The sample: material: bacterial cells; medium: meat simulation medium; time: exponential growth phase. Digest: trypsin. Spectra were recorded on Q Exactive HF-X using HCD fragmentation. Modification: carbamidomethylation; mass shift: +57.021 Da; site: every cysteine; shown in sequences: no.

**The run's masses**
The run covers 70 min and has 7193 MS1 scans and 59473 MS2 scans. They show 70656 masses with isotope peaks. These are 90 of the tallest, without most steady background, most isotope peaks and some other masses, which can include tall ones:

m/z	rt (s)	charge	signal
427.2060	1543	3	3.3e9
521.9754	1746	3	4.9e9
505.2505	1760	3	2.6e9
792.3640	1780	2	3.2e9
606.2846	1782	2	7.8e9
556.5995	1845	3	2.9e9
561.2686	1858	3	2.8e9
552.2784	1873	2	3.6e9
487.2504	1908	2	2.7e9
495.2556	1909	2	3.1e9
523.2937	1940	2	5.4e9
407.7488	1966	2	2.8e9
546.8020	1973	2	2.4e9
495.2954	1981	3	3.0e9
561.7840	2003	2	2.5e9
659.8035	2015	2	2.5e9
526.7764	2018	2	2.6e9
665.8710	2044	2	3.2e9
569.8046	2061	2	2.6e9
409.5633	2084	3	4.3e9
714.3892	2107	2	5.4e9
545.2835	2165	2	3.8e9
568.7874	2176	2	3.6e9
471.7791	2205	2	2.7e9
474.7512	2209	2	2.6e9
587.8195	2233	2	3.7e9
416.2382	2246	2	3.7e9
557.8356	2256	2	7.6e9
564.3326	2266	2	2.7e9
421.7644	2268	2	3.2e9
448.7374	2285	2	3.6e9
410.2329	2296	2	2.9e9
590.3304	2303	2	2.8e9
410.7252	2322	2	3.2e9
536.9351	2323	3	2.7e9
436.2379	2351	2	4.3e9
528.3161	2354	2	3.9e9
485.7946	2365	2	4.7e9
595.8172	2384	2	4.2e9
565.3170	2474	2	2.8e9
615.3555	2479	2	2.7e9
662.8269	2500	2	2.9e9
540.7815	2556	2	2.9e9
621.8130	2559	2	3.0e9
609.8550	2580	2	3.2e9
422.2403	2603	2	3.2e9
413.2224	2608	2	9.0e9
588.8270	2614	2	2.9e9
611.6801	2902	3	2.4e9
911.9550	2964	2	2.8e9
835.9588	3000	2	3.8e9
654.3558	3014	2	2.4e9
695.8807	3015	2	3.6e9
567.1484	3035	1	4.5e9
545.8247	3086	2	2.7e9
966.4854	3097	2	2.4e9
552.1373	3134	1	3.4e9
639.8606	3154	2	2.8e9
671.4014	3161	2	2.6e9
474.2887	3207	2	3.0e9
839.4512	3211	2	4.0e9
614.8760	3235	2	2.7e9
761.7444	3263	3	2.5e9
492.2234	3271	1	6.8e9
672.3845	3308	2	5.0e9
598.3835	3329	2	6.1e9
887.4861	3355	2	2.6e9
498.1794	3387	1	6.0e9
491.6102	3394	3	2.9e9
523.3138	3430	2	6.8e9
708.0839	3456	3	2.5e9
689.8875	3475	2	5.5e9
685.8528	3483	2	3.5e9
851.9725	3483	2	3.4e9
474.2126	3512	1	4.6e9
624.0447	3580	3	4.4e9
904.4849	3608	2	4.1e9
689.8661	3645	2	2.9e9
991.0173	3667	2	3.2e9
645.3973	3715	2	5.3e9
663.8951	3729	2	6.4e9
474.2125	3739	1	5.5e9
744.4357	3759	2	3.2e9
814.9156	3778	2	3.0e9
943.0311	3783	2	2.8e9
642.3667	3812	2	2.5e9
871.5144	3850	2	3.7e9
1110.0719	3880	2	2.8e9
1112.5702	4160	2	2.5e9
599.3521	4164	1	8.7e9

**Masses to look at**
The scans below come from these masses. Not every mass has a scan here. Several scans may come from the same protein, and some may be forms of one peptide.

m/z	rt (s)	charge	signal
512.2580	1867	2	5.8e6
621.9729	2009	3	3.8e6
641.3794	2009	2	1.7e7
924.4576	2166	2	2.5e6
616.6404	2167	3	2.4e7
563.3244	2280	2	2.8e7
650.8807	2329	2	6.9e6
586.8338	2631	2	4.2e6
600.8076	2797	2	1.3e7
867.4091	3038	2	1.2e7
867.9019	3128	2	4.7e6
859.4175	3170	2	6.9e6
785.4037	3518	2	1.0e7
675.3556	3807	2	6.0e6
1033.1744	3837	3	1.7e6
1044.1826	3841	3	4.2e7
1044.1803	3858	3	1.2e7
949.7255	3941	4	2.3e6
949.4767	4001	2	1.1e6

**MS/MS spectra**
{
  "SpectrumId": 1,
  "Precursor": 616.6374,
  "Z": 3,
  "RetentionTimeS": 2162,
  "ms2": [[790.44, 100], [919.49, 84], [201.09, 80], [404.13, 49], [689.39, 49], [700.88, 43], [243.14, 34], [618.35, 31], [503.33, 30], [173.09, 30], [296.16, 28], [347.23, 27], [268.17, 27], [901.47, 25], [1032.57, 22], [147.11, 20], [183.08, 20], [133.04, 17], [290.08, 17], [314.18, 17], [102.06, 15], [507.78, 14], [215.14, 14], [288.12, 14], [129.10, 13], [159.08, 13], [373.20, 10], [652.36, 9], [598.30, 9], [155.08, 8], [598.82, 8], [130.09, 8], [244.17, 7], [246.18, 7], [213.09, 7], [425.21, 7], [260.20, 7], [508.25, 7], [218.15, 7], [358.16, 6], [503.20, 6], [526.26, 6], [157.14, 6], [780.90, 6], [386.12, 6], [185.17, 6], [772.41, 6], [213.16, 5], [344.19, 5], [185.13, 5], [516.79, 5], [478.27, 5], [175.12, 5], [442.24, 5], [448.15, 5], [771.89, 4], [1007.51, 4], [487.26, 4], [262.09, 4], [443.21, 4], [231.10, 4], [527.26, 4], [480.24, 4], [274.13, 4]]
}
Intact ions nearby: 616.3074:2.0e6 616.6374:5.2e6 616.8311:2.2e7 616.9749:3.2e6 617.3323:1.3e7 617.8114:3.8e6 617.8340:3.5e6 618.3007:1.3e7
Matched peaks: 102.06 [imm. E], 129.10 [y1-18], 130.09 [y1-17], 133.04 [imm. C(cam)], 147.11 [y1], 159.08 [b2], 218.15 [y2], 288.12 [b3], 448.15 [b4], 480.24 [y4], 652.36 [y13(2+)], 700.88 [y14(2+)], 771.89 [y15-18(2+)], 780.90 [y15(2+)], 1007.51 [y10]
Suggested sequence: TGECPPAKGTNAALMMAK - very likely, 90%
Source protein: Glycerol dehydrogenase (gldA, A0A2R8A444)
Likely also present: EAIETADGVTVK (2+), giving 201.09 [b2], 246.18 [y2], 314.18 [b3], 347.23 [y3], 503.33 [y5], 618.35 [y6], 689.39 [y7], 790.44 [y8], 919.49 [y9], 1032.57 [y10]

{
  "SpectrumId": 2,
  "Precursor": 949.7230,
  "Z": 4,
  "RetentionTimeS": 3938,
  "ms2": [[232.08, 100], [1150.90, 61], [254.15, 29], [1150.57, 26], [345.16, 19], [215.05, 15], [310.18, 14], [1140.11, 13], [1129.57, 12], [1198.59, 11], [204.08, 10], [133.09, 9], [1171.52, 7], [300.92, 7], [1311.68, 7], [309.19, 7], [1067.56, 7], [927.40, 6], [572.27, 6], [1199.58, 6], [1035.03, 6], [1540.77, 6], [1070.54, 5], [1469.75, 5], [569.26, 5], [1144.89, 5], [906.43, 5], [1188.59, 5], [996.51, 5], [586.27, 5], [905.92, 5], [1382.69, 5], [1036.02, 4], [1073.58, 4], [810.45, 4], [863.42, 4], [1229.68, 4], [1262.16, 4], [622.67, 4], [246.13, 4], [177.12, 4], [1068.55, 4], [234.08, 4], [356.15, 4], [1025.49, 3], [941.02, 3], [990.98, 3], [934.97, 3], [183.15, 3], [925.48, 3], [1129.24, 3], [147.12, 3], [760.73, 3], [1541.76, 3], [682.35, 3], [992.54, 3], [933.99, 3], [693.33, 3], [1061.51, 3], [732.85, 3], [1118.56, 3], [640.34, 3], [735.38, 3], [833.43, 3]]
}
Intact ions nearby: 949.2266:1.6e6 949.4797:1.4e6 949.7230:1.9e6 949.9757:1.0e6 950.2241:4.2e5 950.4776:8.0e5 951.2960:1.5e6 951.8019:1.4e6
Matched peaks: 147.12 [y1], 204.08 [a2], 232.08 [b2], 310.18 [y2], 345.16 [b3], 356.15 [internal PEE], 569.26 [y5], 640.34 [internal PITVND], 682.35 [y6], 693.33 [internal PEESIH], 735.38 [y14(2+)], 810.45 [y7], 863.42 [b15(2+)], 925.48 [y8], 934.97 [y18(2+)], 996.51 [y9], 1035.03 [y20(2+)], 1067.56 [y10], 1140.11 [y22(2+)], 1150.57 [y32(3+)], 1150.90 [y32(3+) isotope], 1198.59 [y11], 1262.16 [y24(2+)], 1311.68 [y12], 1469.75 [y14], 1540.77 [y15]
Suggested sequence: ACIPEESIHSM[Oxidation]PFPITVNDVASAIMAADKIGSDYK as its M+2 isotope - very likely, 90%
Source protein: Glycerol dehydrogenase (gldA, A0A2R8A444)

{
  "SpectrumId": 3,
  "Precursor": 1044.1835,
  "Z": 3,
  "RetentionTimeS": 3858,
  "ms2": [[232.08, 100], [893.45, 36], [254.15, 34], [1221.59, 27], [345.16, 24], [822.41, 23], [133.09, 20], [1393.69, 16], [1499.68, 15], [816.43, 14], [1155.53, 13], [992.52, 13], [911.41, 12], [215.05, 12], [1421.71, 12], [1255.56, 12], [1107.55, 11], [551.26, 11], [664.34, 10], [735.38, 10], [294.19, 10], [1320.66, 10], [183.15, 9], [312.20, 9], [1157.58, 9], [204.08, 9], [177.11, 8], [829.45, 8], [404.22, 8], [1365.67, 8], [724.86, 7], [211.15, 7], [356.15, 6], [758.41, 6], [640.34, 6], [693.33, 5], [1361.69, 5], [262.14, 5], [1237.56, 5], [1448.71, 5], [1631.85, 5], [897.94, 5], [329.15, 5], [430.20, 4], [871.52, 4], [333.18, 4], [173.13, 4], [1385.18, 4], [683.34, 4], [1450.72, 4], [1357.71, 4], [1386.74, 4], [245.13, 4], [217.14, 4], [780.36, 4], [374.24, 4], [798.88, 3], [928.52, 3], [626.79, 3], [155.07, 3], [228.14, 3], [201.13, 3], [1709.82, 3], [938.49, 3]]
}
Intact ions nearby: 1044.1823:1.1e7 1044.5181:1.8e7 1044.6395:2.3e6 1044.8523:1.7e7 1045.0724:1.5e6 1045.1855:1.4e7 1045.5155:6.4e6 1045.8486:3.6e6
Matched peaks: 173.13 [internal SI-28], 183.15 [internal IP-28], 201.13 [internal SI], 204.08 [a2], 211.15 [internal IP], 217.14 [internal PF-28], 232.08 [b2], 245.13 [internal PF], 262.14 [y2], 294.19 [internal PIT-18], 312.20 [internal PIT], 329.15 [internal VND], 333.18 [y3], 345.16 [b3], 356.15 [internal PEE], 404.22 [y4], 430.20 [internal TVND], 551.26 [y5], 640.34 [internal PITVND], 664.34 [y6], 693.33 [internal PEESIH], 735.38 [y7], 758.41 [y8-64], 798.88 [b14(2+)], 816.43 [y16(2+)], 822.41 [y8], 829.45 [y9-64], 893.45 [y9], 928.52 [y10-64], 938.49 [y18(2+)], 992.52 [y10], 1107.55 [y11], 1221.59 [y12], 1237.56 [b11-18], 1255.56 [b11], 1320.66 [y13], 1357.71 [y14-64], 1361.69 [y26-64(2+)], 1385.18 [y26-17(2+)], 1393.69 [y26(2+)], 1421.71 [y14], 1499.68 [b13], 1631.85 [y16], 1709.82 [b15]
Suggested sequence: ACIPEESIHSMPFPITVNDVASAIM[Oxidation]AADK - near certain, 99%
Source protein: Glycerol dehydrogenase (gldA, A0A2R8A444)

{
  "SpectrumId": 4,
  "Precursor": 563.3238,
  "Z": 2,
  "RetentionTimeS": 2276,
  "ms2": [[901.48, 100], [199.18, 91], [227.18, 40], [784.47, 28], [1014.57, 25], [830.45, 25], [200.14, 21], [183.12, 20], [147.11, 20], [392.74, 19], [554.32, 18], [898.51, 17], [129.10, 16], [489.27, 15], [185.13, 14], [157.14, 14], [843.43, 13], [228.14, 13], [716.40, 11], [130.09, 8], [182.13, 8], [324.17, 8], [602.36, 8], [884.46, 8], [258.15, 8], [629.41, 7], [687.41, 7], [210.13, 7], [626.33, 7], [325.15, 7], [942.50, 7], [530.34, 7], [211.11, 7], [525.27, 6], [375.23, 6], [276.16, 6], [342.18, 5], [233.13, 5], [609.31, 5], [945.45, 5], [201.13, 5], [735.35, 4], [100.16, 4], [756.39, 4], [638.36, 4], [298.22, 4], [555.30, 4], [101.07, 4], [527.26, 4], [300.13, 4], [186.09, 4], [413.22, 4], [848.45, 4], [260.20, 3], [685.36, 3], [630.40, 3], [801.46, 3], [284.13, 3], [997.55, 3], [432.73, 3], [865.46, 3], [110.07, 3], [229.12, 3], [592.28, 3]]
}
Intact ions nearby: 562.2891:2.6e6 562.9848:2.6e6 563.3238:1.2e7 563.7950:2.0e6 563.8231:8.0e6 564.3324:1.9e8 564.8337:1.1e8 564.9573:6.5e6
Matched peaks: 101.07 [a1], 129.10 [y1-18], 130.09 [y1-17], 147.11 [y1], 200.14 [a2], 210.13 [b2-18], 211.11 [b2-17], 228.14 [b2], 260.20 [y2], 284.13 [internal PGE], 324.17 [b3-18], 325.15 [b3-17], 342.18 [b3], 392.74 [y7(2+)], 525.27 [internal PGEQL], 554.32 [precursor-18(2+)], 638.36 [internal PGEQLI], 687.41 [y6], 735.35 [b7-18], 784.47 [y7], 848.45 [b8-18], 898.51 [y8]
Suggested sequence: QVNPGEQLIK - near certain, 99%
Source protein: Diadenylate cyclase (dacA, A0A2R7ZWJ5)

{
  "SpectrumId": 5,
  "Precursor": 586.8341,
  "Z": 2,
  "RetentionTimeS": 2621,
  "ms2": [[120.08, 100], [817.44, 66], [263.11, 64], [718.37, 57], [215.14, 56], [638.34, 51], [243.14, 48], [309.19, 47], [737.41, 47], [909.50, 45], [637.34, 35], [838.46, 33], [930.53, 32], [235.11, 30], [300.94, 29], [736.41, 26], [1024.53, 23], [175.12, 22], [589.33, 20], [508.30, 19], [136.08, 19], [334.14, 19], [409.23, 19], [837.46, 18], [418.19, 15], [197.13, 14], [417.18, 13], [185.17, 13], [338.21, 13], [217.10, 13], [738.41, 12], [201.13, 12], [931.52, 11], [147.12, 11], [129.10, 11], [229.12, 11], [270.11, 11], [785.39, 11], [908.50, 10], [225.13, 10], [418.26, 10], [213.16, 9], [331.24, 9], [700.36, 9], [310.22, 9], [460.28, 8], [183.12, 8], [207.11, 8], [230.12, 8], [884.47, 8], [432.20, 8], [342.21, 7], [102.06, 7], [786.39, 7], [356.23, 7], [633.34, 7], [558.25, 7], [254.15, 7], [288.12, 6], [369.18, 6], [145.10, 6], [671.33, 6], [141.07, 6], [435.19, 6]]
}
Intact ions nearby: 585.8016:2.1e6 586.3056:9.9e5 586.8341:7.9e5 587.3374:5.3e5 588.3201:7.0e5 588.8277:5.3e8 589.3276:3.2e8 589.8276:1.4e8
Matched peaks: 102.06 [a1], 129.10 [y1-18], 147.12 [y1], 215.14 [a2], 225.13 [b2-18], 243.14 [b2], 331.24 [y3], 338.21 [b3-18], 342.21 [internal IVE], 356.23 [b3], 409.23 [y7(2+)], 460.28 [y4], 589.33 [y5], 700.36 [y6-18], 718.37 [y6], 817.44 [y7], 930.53 [y8]
Suggested sequence: ELIVEEEAIK - near certain, 99%
Source protein: Diadenylate cyclase (dacA, A0A2R7ZWJ5)
Likely also present: FDATVEVAYR (2+), giving 175.12 [y1], 263.11 [b2], 334.14 [b3], 435.19 [b4], 508.30 [y4], 637.34 [y5], 736.41 [y6], 837.46 [y7], 908.50 [y8]

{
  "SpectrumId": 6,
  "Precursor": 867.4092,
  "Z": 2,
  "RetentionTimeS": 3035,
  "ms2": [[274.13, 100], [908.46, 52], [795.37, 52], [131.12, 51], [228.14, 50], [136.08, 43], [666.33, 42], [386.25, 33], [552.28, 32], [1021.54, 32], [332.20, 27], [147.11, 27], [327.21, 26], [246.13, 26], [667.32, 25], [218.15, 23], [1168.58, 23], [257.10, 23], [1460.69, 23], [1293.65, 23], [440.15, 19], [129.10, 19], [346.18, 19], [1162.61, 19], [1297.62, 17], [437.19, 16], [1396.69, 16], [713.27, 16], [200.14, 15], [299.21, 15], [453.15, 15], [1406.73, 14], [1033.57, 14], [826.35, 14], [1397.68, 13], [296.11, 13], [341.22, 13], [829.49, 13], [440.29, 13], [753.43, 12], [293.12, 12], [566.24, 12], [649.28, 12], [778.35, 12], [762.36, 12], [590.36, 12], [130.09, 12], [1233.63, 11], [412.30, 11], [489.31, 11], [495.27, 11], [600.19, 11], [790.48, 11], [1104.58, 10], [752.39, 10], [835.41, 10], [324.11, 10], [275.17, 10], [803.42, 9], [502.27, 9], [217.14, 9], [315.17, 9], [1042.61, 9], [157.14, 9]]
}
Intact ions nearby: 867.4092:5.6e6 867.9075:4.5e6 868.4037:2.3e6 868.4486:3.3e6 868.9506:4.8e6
Matched peaks: 129.10 [y1-18], 130.09 [y1-17], 136.08 [imm. Y], 147.11 [y1], 200.14 [y2-18], 218.15 [y2], 246.13 [a2], 274.13 [b2], 293.12 [internal YE], 296.11 [internal CY-28], 315.17 [y3-17], 324.11 [internal CY], 332.20 [y3], 437.19 [b3], 440.15 [internal YEM[Oxidation]], 453.15 [internal CYE], 495.27 [y4], 502.27 [y9-18(2+)], 552.28 [y5], 566.24 [b4], 600.19 [internal CYEM[Oxidation]], 666.33 [y6], 713.27 [b5], 762.36 [b6-64], 778.35 [y7-17], 795.37 [y7], 826.35 [b6], 835.41 [precursor-64(2+)], 908.46 [y8], 1021.54 [y9], 1104.58 [y10-64], 1168.58 [y10], 1233.63 [y11-64], 1297.62 [y11], 1396.69 [y12-64], 1460.69 [y12]
Suggested sequence: LCYEM[Oxidation]LLENGYNAK - near certain, 99%
Source protein: Glycerol dehydrogenase (gldA, A0A2R8A444)
Likely also present: AGVVLMENESLTTIQK (2+), giving 228.14 [b3], 275.17 [y2], 327.21 [b4], 440.29 [b5], 489.31 [y4], 590.36 [y5], 790.48 [y7], 1033.57 [y9], 1162.61 [y10], 1293.65 [y11], 1406.73 [y12]

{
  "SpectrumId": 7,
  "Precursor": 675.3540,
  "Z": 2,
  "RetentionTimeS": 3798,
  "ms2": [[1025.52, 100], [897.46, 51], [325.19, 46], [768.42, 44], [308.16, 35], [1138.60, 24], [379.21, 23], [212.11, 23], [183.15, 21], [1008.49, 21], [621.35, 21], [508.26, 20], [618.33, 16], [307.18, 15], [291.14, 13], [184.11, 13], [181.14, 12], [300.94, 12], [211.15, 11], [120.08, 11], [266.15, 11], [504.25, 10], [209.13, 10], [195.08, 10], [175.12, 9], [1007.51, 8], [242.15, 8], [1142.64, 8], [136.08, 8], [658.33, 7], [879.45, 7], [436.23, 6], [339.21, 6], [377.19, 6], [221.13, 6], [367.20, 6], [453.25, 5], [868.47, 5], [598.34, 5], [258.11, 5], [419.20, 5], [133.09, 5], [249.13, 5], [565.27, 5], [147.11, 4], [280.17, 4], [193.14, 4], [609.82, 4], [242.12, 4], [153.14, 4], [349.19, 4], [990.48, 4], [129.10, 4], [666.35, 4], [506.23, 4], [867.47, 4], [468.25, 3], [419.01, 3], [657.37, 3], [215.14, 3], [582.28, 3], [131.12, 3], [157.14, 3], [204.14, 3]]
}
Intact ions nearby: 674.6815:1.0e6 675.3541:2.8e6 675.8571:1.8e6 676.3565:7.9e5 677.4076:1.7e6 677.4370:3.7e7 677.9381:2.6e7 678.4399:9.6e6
Matched peaks: 120.08 [imm. F], 175.12 [y1], 183.15 [internal PI-28], 184.11 [a2], 195.08 [b2-17], 211.15 [internal PI], 212.11 [b2], 242.15 [internal IQ], 258.11 [internal QE], 307.18 [b3-18], 308.16 [b3-17], 325.19 [b3], 339.21 [internal PIQ], 379.21 [y3], 436.23 [b4-17], 453.25 [b4], 468.25 [internal PIQE], 504.25 [y8-18(2+)], 508.26 [y4], 565.27 [b5-17], 609.82 [y10-17(2+)], 618.33 [y10(2+)], 621.35 [y5], 666.35 [precursor-18(2+)], 768.42 [y6], 879.45 [y7-18], 897.46 [y7], 1007.51 [y8-18], 1008.49 [y8-17], 1025.52 [y8], 1138.60 [y9]
Suggested sequence: NPIQEFIEGFR - near certain, 99%
Source protein: Diadenylate cyclase (dacA, A0A2R7ZWJ5)

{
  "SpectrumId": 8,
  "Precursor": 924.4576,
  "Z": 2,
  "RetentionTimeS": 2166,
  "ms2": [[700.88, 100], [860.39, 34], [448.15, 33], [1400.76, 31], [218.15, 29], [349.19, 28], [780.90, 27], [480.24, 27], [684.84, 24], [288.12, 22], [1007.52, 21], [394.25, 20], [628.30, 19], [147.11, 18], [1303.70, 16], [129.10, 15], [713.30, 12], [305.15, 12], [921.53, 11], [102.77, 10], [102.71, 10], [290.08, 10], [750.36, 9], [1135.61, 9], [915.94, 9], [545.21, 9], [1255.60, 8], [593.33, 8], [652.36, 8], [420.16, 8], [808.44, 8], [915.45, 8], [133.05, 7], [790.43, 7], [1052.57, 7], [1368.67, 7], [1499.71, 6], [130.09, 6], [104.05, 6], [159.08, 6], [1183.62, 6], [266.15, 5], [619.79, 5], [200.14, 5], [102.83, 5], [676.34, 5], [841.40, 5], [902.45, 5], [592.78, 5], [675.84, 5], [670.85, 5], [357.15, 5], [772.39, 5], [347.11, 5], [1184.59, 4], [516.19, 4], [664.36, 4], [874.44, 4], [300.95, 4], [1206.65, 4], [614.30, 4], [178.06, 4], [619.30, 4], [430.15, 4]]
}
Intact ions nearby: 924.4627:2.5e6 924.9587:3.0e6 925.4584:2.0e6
Same neutral mass as scan 1, in a different charge state and at about the same time. Recurring here: scan 1's b4, y1, y2, y4, y10, y13(2+), y14(2+) and y15(2+).
Matched peaks: 104.05 [imm. M], 129.10 [y1-18], 130.09 [y1-17], 133.05 [imm. C(cam)], 147.11 [y1], 159.08 [b2], 200.14 [y2-18], 218.15 [y2], 266.15 [internal PPA], 288.12 [b3], 290.08 [internal EC], 347.11 [internal GEC], 349.19 [y3], 394.25 [internal PPAK], 420.16 [a4], 430.15 [b4-18], 448.15 [b4], 480.24 [y4], 545.21 [b5], 592.78 [b12(2+)], 593.33 [y5], 619.30 [b13-18(2+)], 628.30 [b13(2+)], 652.36 [y13(2+)], 664.36 [y6], 675.84 [b14-18(2+)], 684.84 [b14(2+)], 700.88 [y14(2+)], 713.30 [b7], 750.36 [b15(2+)], 772.39 [y15-17(2+)], 780.90 [y15(2+)], 841.40 [b8], 915.45 [precursor-18(2+)], 915.94 [precursor-17(2+)], 1007.52 [y10], 1135.61 [y11], 1206.65 [y12], 1303.70 [y13], 1368.67 [b14], 1400.76 [y14], 1499.71 [b15]
Suggested sequence: TGECPPAKGTNAALMMAK - near certain, 99%
Source protein: Glycerol dehydrogenase (gldA, A0A2R8A444)

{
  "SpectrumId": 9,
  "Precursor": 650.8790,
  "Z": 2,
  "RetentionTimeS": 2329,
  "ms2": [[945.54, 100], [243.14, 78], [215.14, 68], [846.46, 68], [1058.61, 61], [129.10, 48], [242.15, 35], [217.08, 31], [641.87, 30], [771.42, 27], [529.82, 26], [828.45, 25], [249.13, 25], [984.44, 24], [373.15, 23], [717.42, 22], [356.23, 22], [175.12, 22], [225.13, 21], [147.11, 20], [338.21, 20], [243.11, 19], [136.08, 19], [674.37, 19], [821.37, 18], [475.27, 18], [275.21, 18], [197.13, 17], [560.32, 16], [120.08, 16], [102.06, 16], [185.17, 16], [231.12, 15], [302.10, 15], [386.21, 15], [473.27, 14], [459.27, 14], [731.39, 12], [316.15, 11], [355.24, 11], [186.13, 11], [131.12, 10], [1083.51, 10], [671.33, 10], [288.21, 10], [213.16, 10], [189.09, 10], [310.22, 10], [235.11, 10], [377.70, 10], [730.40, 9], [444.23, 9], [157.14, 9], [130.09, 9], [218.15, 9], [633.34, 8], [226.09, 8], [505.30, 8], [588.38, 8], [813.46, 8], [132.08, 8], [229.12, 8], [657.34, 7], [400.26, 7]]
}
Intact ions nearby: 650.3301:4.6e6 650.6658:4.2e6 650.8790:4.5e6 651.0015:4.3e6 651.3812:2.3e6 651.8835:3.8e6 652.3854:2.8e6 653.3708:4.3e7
Compared with scan 5, the neutral mass is about 128.09 Da heavier. Shared peaks include that scan's b2, b3 and y1. Moved by the same mass, divided by the ion's charge: that scan's y4 to 588.38 (y5 here), y5 to 717.42 (y6 here), y6 to 846.46 (y7 here), y7 to 945.54 (y8 here), y7(2+) to 473.27 (y8(2+) here).
Matched peaks: 102.06 [a1], 129.10 [y1-18], 130.09 [y1-17], 147.11 [y1], 185.17 [internal IV-28], 213.16 [internal IV], 215.14 [a2], 225.13 [b2-18], 229.12 [internal VE], 243.14 [b2], 275.21 [y2], 338.21 [b3-18], 356.23 [b3], 473.27 [y8(2+)], 529.82 [y9(2+)], 588.38 [y5], 641.87 [precursor-18(2+)], 717.42 [y6], 846.46 [y7], 945.54 [y8]
Suggested sequence: ELIVEEEAIKK - near certain, 99%
Source protein: Diadenylate cyclase (dacA, A0A2R7ZWJ5)

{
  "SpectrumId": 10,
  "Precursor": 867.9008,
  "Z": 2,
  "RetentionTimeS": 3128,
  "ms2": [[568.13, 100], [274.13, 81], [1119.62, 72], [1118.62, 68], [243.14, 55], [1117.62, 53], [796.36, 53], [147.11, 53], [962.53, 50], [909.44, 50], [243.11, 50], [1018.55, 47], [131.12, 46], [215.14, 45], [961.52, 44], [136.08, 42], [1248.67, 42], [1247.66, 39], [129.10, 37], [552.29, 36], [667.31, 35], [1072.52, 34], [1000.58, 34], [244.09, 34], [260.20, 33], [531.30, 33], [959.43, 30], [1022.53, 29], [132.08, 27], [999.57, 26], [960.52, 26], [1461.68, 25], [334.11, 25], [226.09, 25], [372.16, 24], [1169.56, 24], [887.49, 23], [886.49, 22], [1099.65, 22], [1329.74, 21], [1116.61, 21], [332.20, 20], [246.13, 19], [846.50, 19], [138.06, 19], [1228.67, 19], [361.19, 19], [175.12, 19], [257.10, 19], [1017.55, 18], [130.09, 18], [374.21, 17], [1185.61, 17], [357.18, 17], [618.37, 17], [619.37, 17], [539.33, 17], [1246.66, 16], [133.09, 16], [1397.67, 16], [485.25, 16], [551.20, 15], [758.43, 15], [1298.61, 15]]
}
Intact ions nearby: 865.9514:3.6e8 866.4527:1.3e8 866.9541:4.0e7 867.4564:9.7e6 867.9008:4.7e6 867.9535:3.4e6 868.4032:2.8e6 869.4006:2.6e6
Compared with scan 6, this peptide measures about 0.98 Da heavier. The peaks in common include that scan's b2, y1, y3 and y5. Moved by the same mass: scan 6's y6 to 667.31, y7 to 796.36, y8 to 909.44, y9 to 1022.53, y10 to 1169.56.
Matched peaks: 129.10 [y1-18], 130.09 [y1-17], 136.08 [imm. Y], 147.11 [y1], 246.13 [a2], 274.13 [b2], 332.20 [y3], 552.29 [y5], 667.31 [y6], 796.36 [y7], 909.44 [y8], 1022.53 [y9], 1169.56 [y10], 1298.61 [y11], 1397.67 [y12-64], 1461.68 [y12]
Suggested sequence: LCYEM[Oxidation]LLEN[Deamidated]GYNAK - near certain, 99%
Source protein: Glycerol dehydrogenase (gldA, A0A2R8A444)

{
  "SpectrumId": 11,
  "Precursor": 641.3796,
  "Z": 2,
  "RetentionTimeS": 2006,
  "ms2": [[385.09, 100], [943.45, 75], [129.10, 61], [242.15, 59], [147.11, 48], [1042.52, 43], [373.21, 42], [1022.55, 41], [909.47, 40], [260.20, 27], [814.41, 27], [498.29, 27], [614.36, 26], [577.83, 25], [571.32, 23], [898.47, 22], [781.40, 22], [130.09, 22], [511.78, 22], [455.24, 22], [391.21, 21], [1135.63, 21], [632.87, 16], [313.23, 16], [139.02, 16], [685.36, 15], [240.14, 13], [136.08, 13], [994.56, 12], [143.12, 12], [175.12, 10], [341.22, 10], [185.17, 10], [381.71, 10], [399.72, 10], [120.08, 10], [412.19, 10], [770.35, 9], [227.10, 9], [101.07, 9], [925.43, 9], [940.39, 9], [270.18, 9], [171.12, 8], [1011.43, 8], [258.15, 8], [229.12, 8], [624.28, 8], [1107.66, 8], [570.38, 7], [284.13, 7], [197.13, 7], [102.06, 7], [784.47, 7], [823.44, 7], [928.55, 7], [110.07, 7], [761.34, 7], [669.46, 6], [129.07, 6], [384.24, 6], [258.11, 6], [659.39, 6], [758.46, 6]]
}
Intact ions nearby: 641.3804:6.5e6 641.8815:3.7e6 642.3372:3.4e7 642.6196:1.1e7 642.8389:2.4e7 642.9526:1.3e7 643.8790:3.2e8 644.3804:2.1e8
Relative to scan 4, the neutral mass is about 156.11 Da heavier. Shared peaks include that scan's y1, y2 and y7. Moved by the same mass: that scan's b2 to 384.24 (b3 here), b3 to 498.29 (b4 here).
Matched peaks: 101.07 [imm. Q], 102.06 [imm. E], 129.10 [y1-18], 130.09 [y1-17], 147.11 [y1], 260.20 [y2], 284.13 [internal PGE], 384.24 [b3], 391.21 [b7(2+)], 412.19 [internal PGEQ], 455.24 [b8(2+)], 498.29 [b4], 511.78 [b9(2+)], 781.40 [b7], 784.47 [y7], 909.47 [b8], 994.56 [a9], 1022.55 [b9], 1135.63 [b10]
Suggested sequence: RQVNPGEQLIK - near certain, 99%
Source protein: Diadenylate cyclase (dacA, A0A2R7ZWJ5)
Likely also present: AGLVEENPTPEK (2+), giving 129.07 [b2], 242.15 [b3], 341.22 [b4], 373.21 [y3], 571.32 [y5], 685.36 [y6], 814.41 [y7], 943.45 [y8], 1042.52 [y9]

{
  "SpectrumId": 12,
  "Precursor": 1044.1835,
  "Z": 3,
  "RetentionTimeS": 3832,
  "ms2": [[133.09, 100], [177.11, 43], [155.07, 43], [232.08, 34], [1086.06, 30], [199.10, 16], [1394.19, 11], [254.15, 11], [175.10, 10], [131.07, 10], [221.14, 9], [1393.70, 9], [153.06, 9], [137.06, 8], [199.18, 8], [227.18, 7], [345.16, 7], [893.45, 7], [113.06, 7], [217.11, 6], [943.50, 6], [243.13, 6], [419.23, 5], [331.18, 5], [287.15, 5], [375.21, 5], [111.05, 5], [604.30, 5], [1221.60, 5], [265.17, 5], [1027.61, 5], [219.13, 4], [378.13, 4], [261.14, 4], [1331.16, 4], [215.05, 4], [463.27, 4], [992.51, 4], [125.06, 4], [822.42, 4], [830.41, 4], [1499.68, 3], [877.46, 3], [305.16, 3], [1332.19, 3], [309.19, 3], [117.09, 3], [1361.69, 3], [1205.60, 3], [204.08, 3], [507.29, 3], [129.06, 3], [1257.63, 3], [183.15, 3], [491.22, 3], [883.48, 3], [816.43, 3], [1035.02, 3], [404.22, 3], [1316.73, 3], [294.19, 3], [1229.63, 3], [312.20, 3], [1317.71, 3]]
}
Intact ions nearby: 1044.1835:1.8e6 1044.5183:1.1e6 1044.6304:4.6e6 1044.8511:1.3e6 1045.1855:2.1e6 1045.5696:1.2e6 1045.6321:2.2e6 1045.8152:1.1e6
The same precursor as scan 3 and at about the same time. Recurring here: scan 3's b13, y4, y8, y9, y10, y12, y16(2+) and y26(2+).
Matched peaks: 204.08 [a2], 232.08 [b2], 345.16 [b3], 404.22 [y4], 816.43 [y16(2+)], 822.42 [y8], 893.45 [y9], 992.51 [y10], 1221.60 [y12], 1361.69 [y26-64(2+)], 1393.70 [y26(2+)], 1499.68 [b13]
Suggested sequence: ACIPEESIHSMPFPITVNDVASAIM[Oxidation]AADK - very likely, 90%
Source protein: Glycerol dehydrogenase (gldA, A0A2R8A444)

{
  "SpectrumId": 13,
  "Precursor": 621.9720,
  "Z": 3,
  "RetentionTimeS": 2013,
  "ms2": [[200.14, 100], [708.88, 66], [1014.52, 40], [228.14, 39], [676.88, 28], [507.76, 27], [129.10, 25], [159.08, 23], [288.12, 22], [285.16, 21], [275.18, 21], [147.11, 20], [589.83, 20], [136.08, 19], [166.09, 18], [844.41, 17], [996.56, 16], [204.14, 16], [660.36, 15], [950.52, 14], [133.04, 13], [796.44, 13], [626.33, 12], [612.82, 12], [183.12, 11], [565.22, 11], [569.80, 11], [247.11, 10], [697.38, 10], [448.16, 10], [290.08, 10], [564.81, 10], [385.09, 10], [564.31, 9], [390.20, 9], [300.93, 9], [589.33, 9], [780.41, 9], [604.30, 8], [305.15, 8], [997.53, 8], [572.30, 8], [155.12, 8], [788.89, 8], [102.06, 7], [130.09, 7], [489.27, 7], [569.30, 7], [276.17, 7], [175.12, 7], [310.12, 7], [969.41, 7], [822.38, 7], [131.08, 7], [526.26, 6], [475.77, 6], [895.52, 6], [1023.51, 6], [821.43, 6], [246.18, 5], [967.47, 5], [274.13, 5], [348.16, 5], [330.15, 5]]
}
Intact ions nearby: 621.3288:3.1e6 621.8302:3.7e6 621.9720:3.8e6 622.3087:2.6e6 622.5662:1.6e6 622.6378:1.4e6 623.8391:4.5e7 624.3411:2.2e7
Against scan 8, the neutral mass is about 15.99 Da heavier. The peaks in common include scan 8's b2, b3, b4 and y1. Moved by the same mass, divided by the ion's charge: scan 8's y10 to 1023.51, y13(2+) to 660.36, y14(2+) to 708.88, y15(2+) to 788.89.
Matched peaks: 102.06 [imm. E], 129.10 [y1-18], 130.09 [y1-17], 131.08 [a2], 133.04 [imm. C(cam)], 147.11 [y1], 159.08 [b2], 200.14 [y2-18], 288.12 [b3], 348.16 [y3-17], 448.16 [b4], 660.36 [y13(2+)], 676.88 [y14-64(2+)], 708.88 [y14(2+)], 788.89 [y15(2+)], 844.41 [y16-18(2+)], 1023.51 [y10]
Suggested sequence: TGECPPAKGTNAALMM[Oxidation]AK - toss-up, 50%; TGECPPAKGTNAALM[Oxidation]MAK - toss-up, 40%
Source protein: Glycerol dehydrogenase (gldA, A0A2R8A444)
Likely also present: NIGIM[Oxidation]AHVDAGK (2+), giving 204.14 [y2], 228.14 [b2], 275.18 [y3], 285.16 [b3], 390.20 [y4], 489.27 [y5], 626.33 [y6], 697.38 [y7], 967.47 [b9], 1014.52 [y10]

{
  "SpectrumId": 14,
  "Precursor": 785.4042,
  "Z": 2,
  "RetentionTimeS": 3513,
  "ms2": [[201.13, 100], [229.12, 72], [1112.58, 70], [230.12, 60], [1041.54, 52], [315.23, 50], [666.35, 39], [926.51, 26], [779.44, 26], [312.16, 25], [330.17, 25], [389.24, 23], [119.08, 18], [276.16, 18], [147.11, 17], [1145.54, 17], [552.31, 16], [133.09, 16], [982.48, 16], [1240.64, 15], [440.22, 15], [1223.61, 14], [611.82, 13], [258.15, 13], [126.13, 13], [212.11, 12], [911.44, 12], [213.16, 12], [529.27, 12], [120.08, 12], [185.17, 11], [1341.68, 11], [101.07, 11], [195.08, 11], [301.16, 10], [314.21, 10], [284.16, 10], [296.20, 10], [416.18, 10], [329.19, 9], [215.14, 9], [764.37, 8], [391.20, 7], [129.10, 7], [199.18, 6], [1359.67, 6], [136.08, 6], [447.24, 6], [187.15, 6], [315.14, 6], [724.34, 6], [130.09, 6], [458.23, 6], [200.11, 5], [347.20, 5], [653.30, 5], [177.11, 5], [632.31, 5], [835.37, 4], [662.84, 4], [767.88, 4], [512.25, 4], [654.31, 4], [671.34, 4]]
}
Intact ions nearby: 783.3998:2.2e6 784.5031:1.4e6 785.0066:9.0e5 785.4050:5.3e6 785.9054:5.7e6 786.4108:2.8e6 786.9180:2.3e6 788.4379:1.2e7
Matched peaks: 101.07 [imm. Q], 120.08 [imm. F], 129.10 [y1-18], 130.09 [y1-17], 136.08 [imm. Y], 147.11 [y1], 187.15 [internal LT-28], 200.11 [internal QA], 201.13 [a2], 212.11 [internal TQ-18], 215.14 [internal LT], 229.12 [b2], 230.12 [internal TQ], 258.15 [y2-18], 276.16 [y2], 301.16 [internal TQA], 312.16 [b3-18], 315.14 [internal QAD], 330.17 [b3], 389.24 [y3], 391.20 [internal INY], 416.18 [internal TQAD], 440.22 [b4-18], 458.23 [b4], 512.25 [b5-17], 529.27 [b5], 552.31 [y4], 611.82 [y10-18(2+)], 662.84 [y11-17(2+)], 666.35 [y5], 779.44 [y6], 926.51 [y7], 1041.54 [y8], 1112.58 [y9], 1223.61 [y10-17], 1240.64 [y10], 1341.68 [y11]
Suggested sequence: DLTQADFINYLEK - near certain, 99%
Source protein: Diadenylate cyclase (dacA, A0A2R7ZWJ5)

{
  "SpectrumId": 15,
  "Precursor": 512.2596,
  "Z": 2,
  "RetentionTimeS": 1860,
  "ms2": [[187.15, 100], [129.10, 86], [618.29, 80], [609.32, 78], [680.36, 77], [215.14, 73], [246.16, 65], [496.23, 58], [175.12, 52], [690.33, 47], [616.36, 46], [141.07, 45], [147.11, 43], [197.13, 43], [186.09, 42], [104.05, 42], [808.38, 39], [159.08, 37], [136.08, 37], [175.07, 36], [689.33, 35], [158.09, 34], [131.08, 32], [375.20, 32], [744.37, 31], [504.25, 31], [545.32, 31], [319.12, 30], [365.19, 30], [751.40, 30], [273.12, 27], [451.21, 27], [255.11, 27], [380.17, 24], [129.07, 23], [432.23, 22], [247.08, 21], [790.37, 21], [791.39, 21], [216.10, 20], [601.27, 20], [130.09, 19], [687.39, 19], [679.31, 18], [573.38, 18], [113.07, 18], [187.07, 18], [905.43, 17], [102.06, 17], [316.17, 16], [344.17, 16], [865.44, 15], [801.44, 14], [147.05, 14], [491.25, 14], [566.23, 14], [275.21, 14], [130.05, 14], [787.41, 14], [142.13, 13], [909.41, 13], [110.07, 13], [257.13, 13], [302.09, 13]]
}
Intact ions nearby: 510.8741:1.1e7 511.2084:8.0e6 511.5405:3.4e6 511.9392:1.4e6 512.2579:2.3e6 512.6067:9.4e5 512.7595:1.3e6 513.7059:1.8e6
Matched peaks: 104.05 [imm. M], 129.10 [y1-18], 130.09 [y1-17], 131.08 [a2], 141.07 [b2-18], 147.11 [y1], 159.08 [b2], 255.11 [b3-18], 257.13 [internal NAA], 273.12 [b3], 365.19 [y3], 432.23 [y4-64], 496.23 [y4], 545.32 [y5-64], 609.32 [y5], 616.36 [y6-64], 680.36 [y6], 687.39 [y7-64], 751.40 [y7], 801.44 [y8-64], 865.44 [y8]
Suggested sequence: GTNAALMM[Oxidation]AK - very likely, 95%
Source protein: Glycerol dehydrogenase (gldA, A0A2R8A444)

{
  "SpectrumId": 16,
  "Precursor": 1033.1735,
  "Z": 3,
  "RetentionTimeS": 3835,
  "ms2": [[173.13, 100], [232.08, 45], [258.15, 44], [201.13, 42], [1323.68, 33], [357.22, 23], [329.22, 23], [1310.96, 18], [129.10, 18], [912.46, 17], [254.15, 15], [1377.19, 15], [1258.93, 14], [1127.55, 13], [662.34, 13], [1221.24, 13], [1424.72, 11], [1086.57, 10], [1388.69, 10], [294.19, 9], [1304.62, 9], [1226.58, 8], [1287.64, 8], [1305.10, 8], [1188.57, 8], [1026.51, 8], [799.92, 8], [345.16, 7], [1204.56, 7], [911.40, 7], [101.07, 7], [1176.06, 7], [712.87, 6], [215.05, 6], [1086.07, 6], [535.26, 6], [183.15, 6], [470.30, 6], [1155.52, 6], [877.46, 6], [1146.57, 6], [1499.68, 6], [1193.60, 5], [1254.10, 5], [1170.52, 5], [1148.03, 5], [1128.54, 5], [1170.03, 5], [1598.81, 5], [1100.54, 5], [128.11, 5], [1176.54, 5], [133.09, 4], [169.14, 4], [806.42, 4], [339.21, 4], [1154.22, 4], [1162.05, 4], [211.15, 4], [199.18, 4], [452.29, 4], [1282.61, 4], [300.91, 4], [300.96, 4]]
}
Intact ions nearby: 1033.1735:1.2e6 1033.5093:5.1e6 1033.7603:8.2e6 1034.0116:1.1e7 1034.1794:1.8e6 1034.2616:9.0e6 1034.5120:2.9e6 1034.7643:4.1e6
Matched peaks: 129.10 [y1-18], 232.08 [b2], 345.16 [b3], 535.26 [y5], 799.92 [y16(2+)], 806.42 [y8], 877.46 [y9], 1188.57 [y12], 1287.64 [y13], 1377.19 [y26(2+)], 1388.69 [y14], 1424.72 [y27-18(2+)], 1499.68 [b13]
Suggested sequence: ACIPEESIHSMPFPITVN[Ammonia-loss]DVASAIMAADK - long shot, 35%; other - likely, 65%
Source protein: Glycerol dehydrogenase (gldA, A0A2R8A444), if the peptide is right

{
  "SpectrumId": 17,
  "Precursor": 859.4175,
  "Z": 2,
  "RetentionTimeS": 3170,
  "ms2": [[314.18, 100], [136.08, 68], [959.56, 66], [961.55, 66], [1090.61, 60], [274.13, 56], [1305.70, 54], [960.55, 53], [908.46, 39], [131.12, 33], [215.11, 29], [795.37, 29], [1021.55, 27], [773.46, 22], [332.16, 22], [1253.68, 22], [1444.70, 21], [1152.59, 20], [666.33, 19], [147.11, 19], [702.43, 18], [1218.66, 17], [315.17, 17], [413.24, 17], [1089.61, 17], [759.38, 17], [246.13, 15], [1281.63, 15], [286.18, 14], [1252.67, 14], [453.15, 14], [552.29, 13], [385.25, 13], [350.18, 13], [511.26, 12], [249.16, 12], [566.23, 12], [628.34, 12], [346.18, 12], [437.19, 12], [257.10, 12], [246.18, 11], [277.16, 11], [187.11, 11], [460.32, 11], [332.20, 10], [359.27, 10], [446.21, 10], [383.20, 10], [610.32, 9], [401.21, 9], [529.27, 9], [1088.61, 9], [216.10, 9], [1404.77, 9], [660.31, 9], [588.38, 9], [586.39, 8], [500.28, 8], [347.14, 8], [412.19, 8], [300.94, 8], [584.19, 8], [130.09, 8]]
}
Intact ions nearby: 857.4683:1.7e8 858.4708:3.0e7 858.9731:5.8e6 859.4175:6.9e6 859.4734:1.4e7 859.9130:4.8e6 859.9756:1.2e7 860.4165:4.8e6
Against scan 6, this peptide measures about 15.98 Da lighter. Recurring here: scan 6's b4, y1, y3, y5, y6, y7, y8 and y9. Shifted by that mass: that scan's y10 to 1152.59, y11 to 1281.63, y12 to 1444.70.
Matched peaks: 130.09 [y1-17], 136.08 [imm. Y], 147.11 [y1], 246.13 [a2], 274.13 [b2], 315.17 [y3-17], 332.20 [y3], 437.19 [b3], 453.15 [internal CYE], 552.29 [y5], 566.23 [b4], 584.19 [internal CYEM], 666.33 [y6], 795.37 [y7], 908.46 [y8], 1021.55 [y9], 1152.59 [y10], 1281.63 [y11], 1444.70 [y12]
Suggested sequence: LCYEMLLENGYNAK - very likely, 90%
Source protein: Glycerol dehydrogenase (gldA, A0A2R8A444)

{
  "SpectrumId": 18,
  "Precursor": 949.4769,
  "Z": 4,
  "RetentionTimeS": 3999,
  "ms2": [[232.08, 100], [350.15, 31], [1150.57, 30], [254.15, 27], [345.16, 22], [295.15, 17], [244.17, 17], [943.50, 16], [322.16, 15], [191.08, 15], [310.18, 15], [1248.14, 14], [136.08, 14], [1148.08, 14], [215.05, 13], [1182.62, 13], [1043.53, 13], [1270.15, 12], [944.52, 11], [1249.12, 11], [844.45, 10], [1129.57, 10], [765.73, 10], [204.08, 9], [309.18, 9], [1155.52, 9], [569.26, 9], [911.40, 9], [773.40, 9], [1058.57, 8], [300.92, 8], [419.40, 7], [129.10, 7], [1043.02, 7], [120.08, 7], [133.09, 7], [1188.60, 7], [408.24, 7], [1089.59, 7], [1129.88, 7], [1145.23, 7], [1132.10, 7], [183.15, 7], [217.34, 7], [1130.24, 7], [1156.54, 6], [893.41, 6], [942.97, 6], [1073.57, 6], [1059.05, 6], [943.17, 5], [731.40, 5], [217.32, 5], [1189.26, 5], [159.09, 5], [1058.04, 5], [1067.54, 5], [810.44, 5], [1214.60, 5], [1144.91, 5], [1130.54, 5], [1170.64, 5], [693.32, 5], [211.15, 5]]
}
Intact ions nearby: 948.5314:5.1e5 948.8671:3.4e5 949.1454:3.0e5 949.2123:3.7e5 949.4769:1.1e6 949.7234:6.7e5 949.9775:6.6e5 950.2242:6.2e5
Matched peaks: 120.08 [imm. F], 129.10 [y1-18], 136.08 [imm. Y], 204.08 [a2], 232.08 [b2], 310.18 [y2], 345.16 [b3], 569.26 [y5], 765.73 [y22(3+)], 810.44 [y7], 942.97 [y18(2+)], 1043.02 [y20(2+)], 1043.53 [y20(2+) isotope], 1067.54 [y10], 1148.08 [y22(2+)], 1150.57 [y32(3+)], 1270.15 [y24(2+)]
Suggested sequence: ACIPEESIHSMPFPITVNDVASAIM[Oxidation]AADKIGSDYK as its M+1 isotope - very likely, 90%
Source protein: Glycerol dehydrogenase (gldA, A0A2R8A444)

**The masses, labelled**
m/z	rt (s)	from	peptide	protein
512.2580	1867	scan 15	GTNAALMM[Oxidation]AK	gldA
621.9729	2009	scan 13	TGECPPAKGTNAALMM[Oxidation]AK (site uncertain)	gldA
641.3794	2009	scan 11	RQVNPGEQLIK	dacA
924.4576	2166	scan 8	TGECPPAKGTNAALMMAK	gldA
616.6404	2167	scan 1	TGECPPAKGTNAALMMAK	gldA
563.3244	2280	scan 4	QVNPGEQLIK	dacA
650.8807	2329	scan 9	ELIVEEEAIKK	dacA
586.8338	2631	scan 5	ELIVEEEAIK	dacA
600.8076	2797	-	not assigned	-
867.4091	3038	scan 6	LCYEM[Oxidation]LLENGYNAK	gldA
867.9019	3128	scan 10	LCYEM[Oxidation]LLEN[Deamidated]GYNAK	gldA
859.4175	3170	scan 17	LCYEMLLENGYNAK	gldA
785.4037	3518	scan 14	DLTQADFINYLEK	dacA
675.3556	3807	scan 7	NPIQEFIEGFR	dacA
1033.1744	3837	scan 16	ACIPEESIHSMPFPITVN[Ammonia-loss]DVASAIMAADK (only a guess)	gldA, if the peptide is right
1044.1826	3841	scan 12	ACIPEESIHSMPFPITVNDVASAIM[Oxidation]AADK	gldA
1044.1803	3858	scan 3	ACIPEESIHSMPFPITVNDVASAIM[Oxidation]AADK	gldA
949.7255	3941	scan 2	ACIPEESIHSM[Oxidation]PFPITVNDVASAIMAADKIGSDYK as its M+2 isotope	gldA
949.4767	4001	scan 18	ACIPEESIHSMPFPITVNDVASAIM[Oxidation]AADKIGSDYK as its M+1 isotope	gldA

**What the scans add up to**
- Scans 1, 2, 3, 6, 8, 10, 12, 13, 15, 17 and 18: 5 peptides of Glycerol dehydrogenase (gldA, A0A2R8A444). These scans cover residues 197-228 and 339-373 of its 376 residues. Scan 16 may belong here too.
- Scans 4, 5, 7, 9, 11 and 14: 6 peptides of Diadenylate cyclase (dacA, A0A2R7ZWJ5). These scans cover residues 105-115 and 240-274 of its 279 residues.